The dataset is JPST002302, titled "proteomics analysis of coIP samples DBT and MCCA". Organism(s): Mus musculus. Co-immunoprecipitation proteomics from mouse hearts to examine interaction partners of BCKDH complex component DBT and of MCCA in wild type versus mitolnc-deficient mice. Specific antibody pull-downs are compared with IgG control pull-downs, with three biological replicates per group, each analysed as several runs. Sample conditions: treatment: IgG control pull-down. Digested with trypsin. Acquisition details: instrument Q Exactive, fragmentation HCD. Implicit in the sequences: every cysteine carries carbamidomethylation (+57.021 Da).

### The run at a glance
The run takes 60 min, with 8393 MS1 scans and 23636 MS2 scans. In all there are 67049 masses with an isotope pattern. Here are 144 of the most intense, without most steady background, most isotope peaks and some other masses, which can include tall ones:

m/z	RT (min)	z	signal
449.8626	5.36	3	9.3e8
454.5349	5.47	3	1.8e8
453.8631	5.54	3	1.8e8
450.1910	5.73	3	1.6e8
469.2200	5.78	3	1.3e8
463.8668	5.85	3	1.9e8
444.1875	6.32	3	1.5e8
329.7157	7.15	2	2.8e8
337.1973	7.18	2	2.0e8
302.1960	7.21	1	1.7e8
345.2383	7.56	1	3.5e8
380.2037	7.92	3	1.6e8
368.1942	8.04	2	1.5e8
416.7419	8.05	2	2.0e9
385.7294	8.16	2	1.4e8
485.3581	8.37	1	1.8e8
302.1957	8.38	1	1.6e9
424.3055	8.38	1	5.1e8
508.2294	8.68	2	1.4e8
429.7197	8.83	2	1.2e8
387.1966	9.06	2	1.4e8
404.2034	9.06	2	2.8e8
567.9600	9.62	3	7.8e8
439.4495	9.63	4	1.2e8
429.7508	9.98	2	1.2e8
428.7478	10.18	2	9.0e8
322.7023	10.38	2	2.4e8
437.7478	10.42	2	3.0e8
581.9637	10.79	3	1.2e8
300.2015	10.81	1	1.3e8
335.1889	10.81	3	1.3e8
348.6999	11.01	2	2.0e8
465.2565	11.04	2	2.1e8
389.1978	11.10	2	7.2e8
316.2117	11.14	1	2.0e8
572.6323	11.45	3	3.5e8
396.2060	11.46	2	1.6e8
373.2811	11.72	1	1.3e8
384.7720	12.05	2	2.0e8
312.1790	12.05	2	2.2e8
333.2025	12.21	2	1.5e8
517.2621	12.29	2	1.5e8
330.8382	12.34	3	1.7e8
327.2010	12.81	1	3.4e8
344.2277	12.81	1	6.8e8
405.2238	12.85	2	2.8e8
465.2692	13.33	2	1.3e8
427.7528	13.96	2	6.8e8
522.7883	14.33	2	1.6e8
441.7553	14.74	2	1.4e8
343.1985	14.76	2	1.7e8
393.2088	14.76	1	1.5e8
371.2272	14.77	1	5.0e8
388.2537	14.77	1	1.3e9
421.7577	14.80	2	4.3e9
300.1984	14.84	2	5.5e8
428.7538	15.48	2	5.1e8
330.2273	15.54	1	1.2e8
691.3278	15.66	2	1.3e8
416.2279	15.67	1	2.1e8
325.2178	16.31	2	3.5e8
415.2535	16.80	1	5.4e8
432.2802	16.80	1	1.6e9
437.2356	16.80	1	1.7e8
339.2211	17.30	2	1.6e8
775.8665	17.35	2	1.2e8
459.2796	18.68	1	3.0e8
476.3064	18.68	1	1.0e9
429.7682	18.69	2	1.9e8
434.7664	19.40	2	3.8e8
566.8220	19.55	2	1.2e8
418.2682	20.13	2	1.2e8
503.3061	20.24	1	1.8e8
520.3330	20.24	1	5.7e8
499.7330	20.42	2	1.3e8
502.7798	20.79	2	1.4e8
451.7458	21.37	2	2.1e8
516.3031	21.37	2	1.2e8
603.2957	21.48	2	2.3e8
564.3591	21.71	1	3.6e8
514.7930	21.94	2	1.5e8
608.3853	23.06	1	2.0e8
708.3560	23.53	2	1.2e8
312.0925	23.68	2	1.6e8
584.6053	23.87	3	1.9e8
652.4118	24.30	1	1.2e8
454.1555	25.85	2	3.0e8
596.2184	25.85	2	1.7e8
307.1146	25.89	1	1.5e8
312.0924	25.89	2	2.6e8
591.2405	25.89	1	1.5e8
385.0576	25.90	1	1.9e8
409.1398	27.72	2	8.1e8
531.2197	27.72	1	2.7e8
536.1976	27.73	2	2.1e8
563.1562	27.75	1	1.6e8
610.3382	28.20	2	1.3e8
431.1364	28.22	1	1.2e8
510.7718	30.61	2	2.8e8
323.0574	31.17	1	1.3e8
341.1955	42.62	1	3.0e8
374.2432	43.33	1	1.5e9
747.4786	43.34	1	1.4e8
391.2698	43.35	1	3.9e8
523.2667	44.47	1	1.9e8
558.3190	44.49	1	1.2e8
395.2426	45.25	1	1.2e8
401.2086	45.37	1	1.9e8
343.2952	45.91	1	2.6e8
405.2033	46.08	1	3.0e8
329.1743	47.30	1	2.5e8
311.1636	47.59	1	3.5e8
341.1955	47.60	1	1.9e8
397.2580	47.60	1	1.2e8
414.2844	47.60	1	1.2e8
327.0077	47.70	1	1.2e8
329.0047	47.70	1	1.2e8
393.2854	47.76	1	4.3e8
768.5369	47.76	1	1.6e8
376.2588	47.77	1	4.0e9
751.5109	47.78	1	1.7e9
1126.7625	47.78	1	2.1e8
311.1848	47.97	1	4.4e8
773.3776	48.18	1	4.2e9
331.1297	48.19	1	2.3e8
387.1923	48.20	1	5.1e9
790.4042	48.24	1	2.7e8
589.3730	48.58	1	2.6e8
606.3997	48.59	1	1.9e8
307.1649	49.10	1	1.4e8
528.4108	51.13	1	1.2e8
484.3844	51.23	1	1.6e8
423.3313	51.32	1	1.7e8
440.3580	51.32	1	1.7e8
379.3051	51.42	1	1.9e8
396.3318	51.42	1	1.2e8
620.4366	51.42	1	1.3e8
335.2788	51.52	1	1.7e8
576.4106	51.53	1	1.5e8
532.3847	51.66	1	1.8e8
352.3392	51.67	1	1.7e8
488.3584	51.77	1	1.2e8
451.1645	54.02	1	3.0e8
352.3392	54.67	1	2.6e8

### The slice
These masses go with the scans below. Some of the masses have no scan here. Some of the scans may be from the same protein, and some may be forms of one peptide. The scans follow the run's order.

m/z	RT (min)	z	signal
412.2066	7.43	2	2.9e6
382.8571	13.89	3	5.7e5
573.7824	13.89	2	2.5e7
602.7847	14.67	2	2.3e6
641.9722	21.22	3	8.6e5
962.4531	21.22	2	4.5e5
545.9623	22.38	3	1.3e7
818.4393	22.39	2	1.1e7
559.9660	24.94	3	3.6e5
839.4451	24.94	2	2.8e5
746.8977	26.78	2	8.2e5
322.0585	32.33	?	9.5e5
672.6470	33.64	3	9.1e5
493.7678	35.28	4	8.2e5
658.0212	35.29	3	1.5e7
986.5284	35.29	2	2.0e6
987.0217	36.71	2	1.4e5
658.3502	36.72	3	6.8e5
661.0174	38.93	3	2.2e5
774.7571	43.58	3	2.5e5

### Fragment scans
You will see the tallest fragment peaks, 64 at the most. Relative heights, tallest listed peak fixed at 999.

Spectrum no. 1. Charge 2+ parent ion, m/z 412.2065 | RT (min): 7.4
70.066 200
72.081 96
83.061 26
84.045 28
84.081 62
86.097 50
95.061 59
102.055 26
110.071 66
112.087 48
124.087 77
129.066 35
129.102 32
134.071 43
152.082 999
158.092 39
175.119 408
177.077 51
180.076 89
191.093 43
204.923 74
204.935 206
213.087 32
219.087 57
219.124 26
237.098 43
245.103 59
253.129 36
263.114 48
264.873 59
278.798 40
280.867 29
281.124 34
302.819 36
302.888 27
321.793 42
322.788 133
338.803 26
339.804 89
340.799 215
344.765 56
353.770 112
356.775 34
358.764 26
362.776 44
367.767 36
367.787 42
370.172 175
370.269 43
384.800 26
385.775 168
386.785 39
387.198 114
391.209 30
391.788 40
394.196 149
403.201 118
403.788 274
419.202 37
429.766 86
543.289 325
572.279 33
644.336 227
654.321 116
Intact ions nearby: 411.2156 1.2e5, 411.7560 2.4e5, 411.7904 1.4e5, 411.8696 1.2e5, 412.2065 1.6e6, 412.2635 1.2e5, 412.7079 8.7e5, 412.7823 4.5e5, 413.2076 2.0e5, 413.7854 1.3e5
Marked peaks:
| m/z | ion |
|---|---|
| 175.119 | y1 +R |
| 387.198 | y3 +PD |
| 543.289 | y5 +GV |
| 644.336 | y6 +T |
| 180.076 | b1 +[+42.0106]-H |
| 281.124 | b2 +T |
| 158.092 | y1-NH3 |
| 370.172 | y3-NH3 |
| 263.114 | b2-H2O |
| 419.202 | b4-H2O |
| 152.082 | a1 |
| 253.129 | a2 |
| 403.201 | parent-H2O++ |
| 213.087 | int. PD |
| 70.066 | imm P |
| 72.081 | imm V |
| 110.071 | imm H |
| 112.087 | imm R-NH3 |
Peptide: [+42.0106]-HTGVPDR
Estimated probability: 85%
Lower-ranked matches: something else [15%]

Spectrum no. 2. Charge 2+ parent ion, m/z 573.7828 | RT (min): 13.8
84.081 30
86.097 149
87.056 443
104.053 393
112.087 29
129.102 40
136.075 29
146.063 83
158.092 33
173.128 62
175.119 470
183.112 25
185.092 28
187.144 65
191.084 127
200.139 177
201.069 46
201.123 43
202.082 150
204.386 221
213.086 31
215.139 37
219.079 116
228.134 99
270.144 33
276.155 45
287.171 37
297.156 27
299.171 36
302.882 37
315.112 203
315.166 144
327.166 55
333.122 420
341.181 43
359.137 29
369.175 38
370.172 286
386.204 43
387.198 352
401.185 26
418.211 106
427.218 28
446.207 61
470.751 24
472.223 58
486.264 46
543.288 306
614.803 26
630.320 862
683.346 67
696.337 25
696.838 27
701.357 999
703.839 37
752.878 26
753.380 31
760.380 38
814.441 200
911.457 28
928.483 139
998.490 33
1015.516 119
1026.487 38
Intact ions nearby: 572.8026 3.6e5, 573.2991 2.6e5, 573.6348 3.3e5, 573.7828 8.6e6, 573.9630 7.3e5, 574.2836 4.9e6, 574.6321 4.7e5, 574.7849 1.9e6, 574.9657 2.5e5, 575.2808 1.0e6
Marked peaks:
| m/z | ion |
|---|---|
| 175.119 | y1 +R |
| 387.198 | y3 +PD |
| 486.264 | y4 +V |
| 543.288 | y5 +G |
| 630.320 | y6 +S |
| 701.357 | y7 +A |
| 814.441 | y8 +L |
| 928.483 | y9 +N |
| 1015.516 | y10 +S |
| 219.079 | b2 +MS |
| 333.122 | b3 +N |
| 446.207 | b4 +L |
| 158.092 | y1-NH3 |
| 370.172 | y3-NH3 |
| 683.346 | y7-H2O |
| 911.457 | y9-NH3 |
| 998.490 | y10-NH3 |
| 201.069 | b2-H2O |
| 315.112 | b3-H2O |
| 191.084 | a2 |
| 418.211 | a4 |
| 185.092 | int. PD-CO |
| 200.139 | int. NL-CO |
| 202.082 | int. SN |
| 213.086 | int. PD |
| 228.134 | int. NL |
| 297.156 | int. SNL-H2O |
| 299.171 | int. NLA |
| 315.166 | int. SNL |
| 341.181 | int. SGVP |
| 369.175 | int. GVPD |
| 386.204 | int. SNLA |
| 86.097 | imm L/I |
| 87.056 | imm N |
| 104.053 | imm M |
| 112.087 | imm R-NH3 |
Peptide: MSNLASGVPDR
Estimated probability: 99%

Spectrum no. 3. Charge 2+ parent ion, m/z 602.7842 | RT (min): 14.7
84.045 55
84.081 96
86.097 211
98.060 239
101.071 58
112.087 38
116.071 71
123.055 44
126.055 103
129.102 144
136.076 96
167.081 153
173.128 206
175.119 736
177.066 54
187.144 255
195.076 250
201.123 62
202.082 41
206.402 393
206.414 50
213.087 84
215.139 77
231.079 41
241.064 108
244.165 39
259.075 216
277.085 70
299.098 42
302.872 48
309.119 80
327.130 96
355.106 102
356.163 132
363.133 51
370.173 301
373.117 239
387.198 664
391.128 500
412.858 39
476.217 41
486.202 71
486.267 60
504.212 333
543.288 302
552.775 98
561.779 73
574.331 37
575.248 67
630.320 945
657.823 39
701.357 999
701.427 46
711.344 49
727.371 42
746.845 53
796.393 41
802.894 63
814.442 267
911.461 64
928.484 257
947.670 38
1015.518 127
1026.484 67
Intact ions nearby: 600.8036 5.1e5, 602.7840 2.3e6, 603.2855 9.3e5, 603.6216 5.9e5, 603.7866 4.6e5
Compared with scan 2, this peptide measures about 58.00 Da heavier. The peaks in common include that scan's y3, y4, y5, y6, y7, y8, y9 and y10. Moved by the same mass: scan 2's b2 to 277.085, b3 to 391.128, b4 to 504.212.
Marked peaks:
| m/z | ion |
|---|---|
| 175.119 | y1 +R |
| 387.198 | y3 +PD |
| 486.267 | y4 +V |
| 543.288 | y5 +G |
| 630.320 | y6 +S |
| 701.357 | y7 +A |
| 814.442 | y8 +L |
| 928.484 | y9 +N |
| 1015.518 | y10 +S |
| 277.085 | b2 +[+42.0106]-M[+15.9949]S |
| 391.128 | b3 +N |
| 504.212 | b4 +L |
| 575.248 | b5 +A |
| 370.173 | y3-NH3 |
| 911.461 | y9-NH3 |
| 213.087 | b2-CH4SO |
| 259.075 | b2-H2O |
| 327.130 | b3-CH4SO |
| 373.117 | b3-H2O |
| 486.202 | b4-H2O |
| 363.133 | a3 |
| 476.217 | a4 |
| 202.082 | int. SN |
| 86.097 | imm L/I |
| 112.087 | imm R-NH3 |
Peptide: [+42.0106]-M[+15.9949]SNLASGVPDR
Estimated probability: 90%

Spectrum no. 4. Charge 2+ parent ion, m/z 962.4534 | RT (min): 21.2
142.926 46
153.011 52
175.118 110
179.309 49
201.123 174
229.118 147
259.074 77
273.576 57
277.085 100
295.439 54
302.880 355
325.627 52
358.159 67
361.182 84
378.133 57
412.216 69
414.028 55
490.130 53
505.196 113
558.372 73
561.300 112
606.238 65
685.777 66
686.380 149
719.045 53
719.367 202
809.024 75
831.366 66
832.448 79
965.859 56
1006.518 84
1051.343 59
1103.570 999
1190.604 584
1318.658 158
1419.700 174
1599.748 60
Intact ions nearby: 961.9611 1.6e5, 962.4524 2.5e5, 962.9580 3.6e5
Marked peaks:
| m/z | ion |
|---|---|
| 175.118 | y1 +R |
| 361.182 | y3 +GE |
| 561.300 | y5 +SL |
| 719.367 | y7 +SA |
| 832.448 | y8 +L |
| 1006.518 | y10 +SS |
| 1103.570 | y11 +P |
| 1190.604 | y12 +S |
| 1318.658 | y13 +Q |
| 1419.700 | y14 +T |
| 229.118 | b2 +DI |
| 358.159 | b3 +Q[+0.9840] |
| 505.196 | b4 +M[+15.9949] |
| 606.238 | b5 +T |
| 201.123 | a2 |
| 277.085 | int. Q[+0.9840]M[+15.9949] |
| 378.133 | int. Q[+0.9840]M[+15.9949]T |
Peptide: DIQ[+0.9840]M[+15.9949]TQSPSSLSASLGER
Estimated probability: 99%

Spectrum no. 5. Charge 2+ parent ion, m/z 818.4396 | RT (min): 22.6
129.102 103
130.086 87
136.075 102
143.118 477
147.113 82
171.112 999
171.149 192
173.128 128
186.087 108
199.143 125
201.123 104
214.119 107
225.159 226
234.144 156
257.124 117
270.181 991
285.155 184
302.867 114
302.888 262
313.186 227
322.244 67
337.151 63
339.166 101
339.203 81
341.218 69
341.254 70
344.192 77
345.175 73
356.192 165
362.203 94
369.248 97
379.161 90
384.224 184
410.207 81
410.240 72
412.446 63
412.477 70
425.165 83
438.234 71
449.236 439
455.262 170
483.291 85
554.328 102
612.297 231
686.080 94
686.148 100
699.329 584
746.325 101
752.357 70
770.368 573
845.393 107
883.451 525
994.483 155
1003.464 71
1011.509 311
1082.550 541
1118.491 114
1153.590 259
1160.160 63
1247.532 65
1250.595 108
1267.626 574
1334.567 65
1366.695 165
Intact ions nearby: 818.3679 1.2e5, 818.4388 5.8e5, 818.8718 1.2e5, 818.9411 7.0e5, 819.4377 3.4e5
Marked peaks:
| m/z | ion |
|---|---|
| 147.113 | y1 +K |
| 234.144 | y2 +S |
| 362.203 | y3 +Q |
| 449.236 | y4 +S |
| 612.297 | y5 +Y |
| 699.329 | y6 +S |
| 770.368 | y7 +A |
| 883.451 | y8 +L |
| 1011.509 | y9 +Q |
| 1082.550 | y10 +A |
| 1153.590 | y11 +A |
| 1267.626 | y12 +N |
| 1366.695 | y13 +V |
| 171.112 | b2 +AV |
| 270.181 | b3 +V |
| 369.248 | b4 +V |
| 483.291 | b5 +N |
| 554.328 | b6 +A |
| 129.102 | y1-H2O |
| 130.086 | y1-NH3 |
| 344.192 | y3-H2O |
| 345.175 | y3-NH3 |
| 752.357 | y7-H2O |
| 994.483 | y9-NH3 |
| 1250.595 | y12-NH3 |
| 143.118 | a2 |
| 341.254 | a4 |
| 171.149 | int. VV-CO |
| 186.087 | int. NA |
| 199.143 | int. VV |
| 214.119 | int. VN |
| 257.124 | int. NAA |
| 285.155 | int. VNA |
| 313.186 | int. VVN |
| 356.192 | int. VNAA |
| 379.161 | int. YSQ |
| 384.224 | int. VVNA |
| 136.075 | imm Y |
Peptide: AVVVNAAQLASYSQSK
Estimated probability: 99%

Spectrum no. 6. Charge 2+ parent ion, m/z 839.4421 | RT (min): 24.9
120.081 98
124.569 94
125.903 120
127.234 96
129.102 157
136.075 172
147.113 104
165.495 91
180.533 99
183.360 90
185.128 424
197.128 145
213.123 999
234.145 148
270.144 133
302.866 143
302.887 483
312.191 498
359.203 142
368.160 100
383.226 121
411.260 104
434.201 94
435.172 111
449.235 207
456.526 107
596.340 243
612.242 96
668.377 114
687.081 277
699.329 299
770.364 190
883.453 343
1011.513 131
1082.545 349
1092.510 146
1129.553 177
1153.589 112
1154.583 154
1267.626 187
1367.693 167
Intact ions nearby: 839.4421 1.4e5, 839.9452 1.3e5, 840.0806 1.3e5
Against scan 5, the neutral mass is about 42.00 Da heavier. The peaks in common include scan 5's y4, y6, y7, y8, y9, y10, y11 and y12. Moved by the same mass: scan 5's b2 to 213.123, b3 to 312.191, b4 to 411.260, b6 to 596.340.
Marked peaks:
| m/z | ion |
|---|---|
| 147.113 | y1 +K |
| 234.145 | y2 +S |
| 449.235 | y4 +SQ |
| 699.329 | y6 +SY |
| 770.364 | y7 +A |
| 883.453 | y8 +L |
| 1011.513 | y9 +Q |
| 1082.545 | y10 +A |
| 1153.589 | y11 +A |
| 1267.626 | y12 +N |
| 213.123 | b2 +[+42.0106]-AV |
| 312.191 | b3 +V |
| 411.260 | b4 +V |
| 596.340 | b6 +NA |
| 129.102 | y1-H2O |
| 185.128 | a2 |
| 136.075 | imm Y |
| 1154.583 | y11 isotope |
Peptide: [+42.0106]-AVVVNAAQLASYSQSK
Estimated probability: 85%
Lower-ranked matches: something else [15%]

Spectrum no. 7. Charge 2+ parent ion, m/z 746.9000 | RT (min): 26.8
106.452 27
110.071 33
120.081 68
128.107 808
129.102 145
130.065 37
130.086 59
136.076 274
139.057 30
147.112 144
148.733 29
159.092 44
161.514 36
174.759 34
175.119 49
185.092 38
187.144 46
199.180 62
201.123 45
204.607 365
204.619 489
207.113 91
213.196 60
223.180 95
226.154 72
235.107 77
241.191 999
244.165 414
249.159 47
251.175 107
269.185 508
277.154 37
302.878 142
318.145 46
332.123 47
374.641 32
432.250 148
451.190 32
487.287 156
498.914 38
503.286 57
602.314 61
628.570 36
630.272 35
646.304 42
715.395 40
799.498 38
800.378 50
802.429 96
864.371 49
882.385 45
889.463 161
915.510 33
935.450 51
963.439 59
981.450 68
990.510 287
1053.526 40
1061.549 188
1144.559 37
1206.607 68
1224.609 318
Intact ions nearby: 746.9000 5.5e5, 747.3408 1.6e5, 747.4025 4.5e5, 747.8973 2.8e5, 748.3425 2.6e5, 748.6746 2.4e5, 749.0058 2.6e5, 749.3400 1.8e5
Marked peaks:
| m/z | ion |
|---|---|
| 147.112 | y1 +K |
| 244.165 | y2 +P |
| 487.287 | y5 +SGV |
| 602.314 | y6 +D |
| 715.395 | y7 +L |
| 802.429 | y8 +S |
| 889.463 | y9 +S |
| 990.510 | y10 +T |
| 1061.549 | y11 +A |
| 1224.609 | y12 +Y |
| 269.185 | b2 +[+42.0106]-LI |
| 432.250 | b3 +Y |
| 503.286 | b4 +A |
| 129.102 | y1-H2O |
| 130.086 | y1-NH3 |
| 226.154 | y2-H2O |
| 1206.607 | y12-H2O |
| 251.175 | b2-H2O |
| 128.107 | a1 |
| 241.191 | a2 |
| 201.123 | int. SL |
| 207.113 | int. YA-CO |
| 235.107 | int. YA |
| 249.159 | int. IY-CO |
| 277.154 | int. IY |
| 136.076 | imm Y |
Peptide: [+42.0106]-LIYATSSLDSGVPK
Estimated probability: 80%
Lower-ranked matches: something else [20%]

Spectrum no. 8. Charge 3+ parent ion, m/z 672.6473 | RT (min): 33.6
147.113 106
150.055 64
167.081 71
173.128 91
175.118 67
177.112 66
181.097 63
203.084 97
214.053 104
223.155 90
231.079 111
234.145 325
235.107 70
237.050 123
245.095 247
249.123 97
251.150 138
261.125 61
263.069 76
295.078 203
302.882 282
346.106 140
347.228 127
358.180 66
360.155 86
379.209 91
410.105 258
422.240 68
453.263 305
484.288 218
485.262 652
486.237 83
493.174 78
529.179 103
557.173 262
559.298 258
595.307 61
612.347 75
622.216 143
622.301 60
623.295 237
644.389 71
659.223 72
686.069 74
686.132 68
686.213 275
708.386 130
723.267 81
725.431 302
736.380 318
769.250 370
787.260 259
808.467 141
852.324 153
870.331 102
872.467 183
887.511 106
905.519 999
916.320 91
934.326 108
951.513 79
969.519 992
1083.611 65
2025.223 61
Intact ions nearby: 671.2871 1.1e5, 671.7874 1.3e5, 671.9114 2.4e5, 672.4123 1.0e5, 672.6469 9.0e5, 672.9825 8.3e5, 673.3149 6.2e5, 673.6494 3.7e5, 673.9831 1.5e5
Marked peaks:
| m/z | ion |
|---|---|
| 147.113 | y1 +K |
| 234.145 | y2 +S |
| 347.228 | y3 +I |
| 484.288 | y4 +H |
| 612.347 | y5 +Q |
| 725.431 | y6 +L |
| 872.467 | y7 +M[+15.9949] |
| 969.519 | y8 +P |
| 485.262 | y8++ |
| 295.078 | b2 +M[+31.9898]M |
| 410.105 | b3 +D |
| 557.173 | b4 +F |
| 686.213 | b5 +E |
| 787.260 | b6 +T |
| 934.326 | b7 +F |
| 808.467 | y7-CH4SO |
| 905.519 | y8-CH4SO |
| 951.513 | y8-H2O |
| 453.263 | y8-CH4SO++ |
| 769.250 | b6-H2O |
| 916.320 | b7-H2O |
| 529.179 | a4 |
| 223.155 | int. HI-CO |
| 245.095 | int. PM[+15.9949] |
| 249.123 | int. TF |
| 251.150 | int. HI |
| 261.125 | int. M[+15.9949]L |
| 358.180 | int. LPM[+15.9949] |
| 379.209 | int. LQH |
| 486.237 | int. PM[+15.9949]LQ |
| 623.295 | int. PM[+15.9949]LQH |
| 736.380 | int. PM[+15.9949]LQHI |
Peptide: M[+31.9898]MDFETFLPM[+15.9949]LQHISK
Estimated probability: 75%
Lower-ranked matches: MM[+31.9898]DFETFLPM[+15.9949]LQHISK [15%]
Same sequence; the site is what is uncertain.

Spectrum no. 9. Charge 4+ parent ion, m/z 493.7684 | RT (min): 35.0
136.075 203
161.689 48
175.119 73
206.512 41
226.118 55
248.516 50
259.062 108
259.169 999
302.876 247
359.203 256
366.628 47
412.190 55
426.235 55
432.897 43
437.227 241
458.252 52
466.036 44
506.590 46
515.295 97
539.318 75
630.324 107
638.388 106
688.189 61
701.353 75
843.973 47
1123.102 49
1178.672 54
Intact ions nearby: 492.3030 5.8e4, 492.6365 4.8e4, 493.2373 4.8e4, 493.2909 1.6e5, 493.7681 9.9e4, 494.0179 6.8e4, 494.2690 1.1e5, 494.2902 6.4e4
Marked peaks:
| m/z | ion |
|---|---|
| 175.119 | y1 +R |
| 359.203 | y3 +PS |
| 515.295 | y5 +GV |
| 630.324 | y6 +D |
| 701.353 | y7 +A |
| 426.235 | b4 |
| 539.318 | b5 +L |
| 638.388 | b6 +V |
| 136.075 | imm Y |
Peptide: SPQLLVYAATNLADGVPSR
Estimated probability: 90%

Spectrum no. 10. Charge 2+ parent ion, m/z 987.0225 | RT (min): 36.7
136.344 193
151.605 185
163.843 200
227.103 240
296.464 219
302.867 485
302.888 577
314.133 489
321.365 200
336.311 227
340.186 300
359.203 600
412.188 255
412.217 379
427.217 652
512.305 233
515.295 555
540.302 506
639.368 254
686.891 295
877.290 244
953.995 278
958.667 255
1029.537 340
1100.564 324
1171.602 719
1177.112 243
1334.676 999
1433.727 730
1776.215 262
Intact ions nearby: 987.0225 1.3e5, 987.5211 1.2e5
Compared with scan 9, the neutral mass is about 0.99 Da heavier. The peaks in common include scan 9's y3 and y5. Moved by the same mass: that scan's b4 to 427.217, b5 to 540.302, b6 to 639.368.
Marked peaks:
| m/z | ion |
|---|---|
| 359.203 | y3 +PSR |
| 515.295 | y5 +GV |
| 1029.537 | y10 |
| 1100.564 | y11 +A |
| 1171.602 | y12 +A |
| 1334.676 | y13 +Y |
| 1433.727 | y14 +V |
| 314.133 | b3 +SPQ[+0.9840] |
| 427.217 | b4 +L |
| 540.302 | b5 +L |
| 639.368 | b6 +V |
| 512.305 | a5 |
| 227.103 | int. PQ[+0.9840] |
| 340.186 | int. PQ[+0.9840]L |
Peptide: SPQ[+0.9840]LLVYAATNLADGVPSR
Estimated probability: 95%

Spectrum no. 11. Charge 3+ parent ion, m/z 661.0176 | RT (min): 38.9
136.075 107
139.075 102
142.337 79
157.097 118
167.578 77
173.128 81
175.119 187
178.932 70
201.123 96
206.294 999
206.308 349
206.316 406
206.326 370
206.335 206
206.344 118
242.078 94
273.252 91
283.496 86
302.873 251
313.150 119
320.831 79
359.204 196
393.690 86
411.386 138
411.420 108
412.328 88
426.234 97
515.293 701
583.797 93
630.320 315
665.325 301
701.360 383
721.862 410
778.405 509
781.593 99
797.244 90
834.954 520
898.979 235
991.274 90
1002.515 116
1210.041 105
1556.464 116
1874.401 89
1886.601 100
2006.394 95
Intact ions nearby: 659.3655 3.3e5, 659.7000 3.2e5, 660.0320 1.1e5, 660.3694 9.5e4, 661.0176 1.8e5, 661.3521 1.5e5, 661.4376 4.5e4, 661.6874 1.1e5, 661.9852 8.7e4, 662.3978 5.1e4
Marked peaks: no assignments
Peptide: unidentified

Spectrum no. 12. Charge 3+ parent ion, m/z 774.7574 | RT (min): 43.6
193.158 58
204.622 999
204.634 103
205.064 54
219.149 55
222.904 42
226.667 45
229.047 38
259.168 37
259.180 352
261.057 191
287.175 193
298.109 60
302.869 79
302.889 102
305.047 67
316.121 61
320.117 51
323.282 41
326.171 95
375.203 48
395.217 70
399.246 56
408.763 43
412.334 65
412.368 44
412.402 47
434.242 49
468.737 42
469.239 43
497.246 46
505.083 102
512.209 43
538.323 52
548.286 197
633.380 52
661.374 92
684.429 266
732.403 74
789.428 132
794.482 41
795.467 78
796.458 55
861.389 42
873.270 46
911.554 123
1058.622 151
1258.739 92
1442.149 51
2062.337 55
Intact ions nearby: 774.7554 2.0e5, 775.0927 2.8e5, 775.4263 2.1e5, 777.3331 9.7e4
Marked peaks:
| m/z | ion |
|---|---|
| 684.429 | y6 |
| 911.554 | y8 +VQ |
| 1058.622 | y9 +F |
| 1258.739 | y11 +TV |
| 287.175 | b2 +[+26.0157]-FL |
| 434.242 | b3 +F |
| 548.286 | b5 +GG |
| 661.374 | b6 +L |
| 732.403 | b7 +A |
| 789.428 | b8 +G |
| 794.482 | y7-H2O |
| 795.467 | y7-NH3 |
| 259.180 | a2 |
| 326.171 | int. PLD |
| 375.203 | int. FVQ |
| 538.323 | int. PLDLV |
Peptide: [+26.0157]-FLFGGLAGM[+15.9949]GATVFVQPLDLVK
Estimated probability: 40%
Lower-ranked matches: something else [60%]

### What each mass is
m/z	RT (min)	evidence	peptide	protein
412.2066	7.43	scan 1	[+42.0106]-HTGVPDR	Igkv6-23
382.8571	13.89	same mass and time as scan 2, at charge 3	MSNLASGVPDR	Ig kappa chain V-II region 2S1.3 (P01629)
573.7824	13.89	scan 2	MSNLASGVPDR	Ig kappa chain V-II region 2S1.3 (P01629)
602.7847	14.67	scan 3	[+42.0106]-M[+15.9949]SNLASGVPDR	Ig kappa chain V-II region 2S1.3 (P01629)
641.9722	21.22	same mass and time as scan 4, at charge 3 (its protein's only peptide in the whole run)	DIQ[+0.9840]M[+15.9949]TQSPSSLSASLGER	Igkv9-120 (or a close relative) (rests on one peptide)
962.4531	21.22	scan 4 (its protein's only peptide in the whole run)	DIQ[+0.9840]M[+15.9949]TQSPSSLSASLGER	Igkv9-120 (or a close relative) (rests on one peptide)
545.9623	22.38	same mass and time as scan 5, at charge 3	AVVVNAAQLASYSQSK	Slc25a11
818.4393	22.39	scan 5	AVVVNAAQLASYSQSK	Slc25a11
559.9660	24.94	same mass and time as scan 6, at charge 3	[+42.0106]-AVVVNAAQLASYSQSK	Slc25a11
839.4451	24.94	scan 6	[+42.0106]-AVVVNAAQLASYSQSK	Slc25a11
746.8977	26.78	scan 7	[+42.0106]-LIYATSSLDSGVPK (uncertain)	Wgn-scFv, if the peptide is right
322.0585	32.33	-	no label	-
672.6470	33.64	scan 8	M[+31.9898]MDFETFLPM[+15.9949]LQHISK (site uncertain)	Myl3
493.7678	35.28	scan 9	SPQLLVYAATNLADGVPSR	Igk
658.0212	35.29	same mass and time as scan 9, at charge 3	SPQLLVYAATNLADGVPSR	Igk
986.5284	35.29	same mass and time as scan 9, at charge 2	SPQLLVYAATNLADGVPSR	Igk
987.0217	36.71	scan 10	SPQ[+0.9840]LLVYAATNLADGVPSR	Igk
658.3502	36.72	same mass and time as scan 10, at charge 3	SPQ[+0.9840]LLVYAATNLADGVPSR	Igk
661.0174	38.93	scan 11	no label	-
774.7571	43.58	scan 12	[+26.0157]-FLFGGLAGM[+15.9949]GATVFVQPLDLVK (only a guess)	Slc25a11, if the peptide is right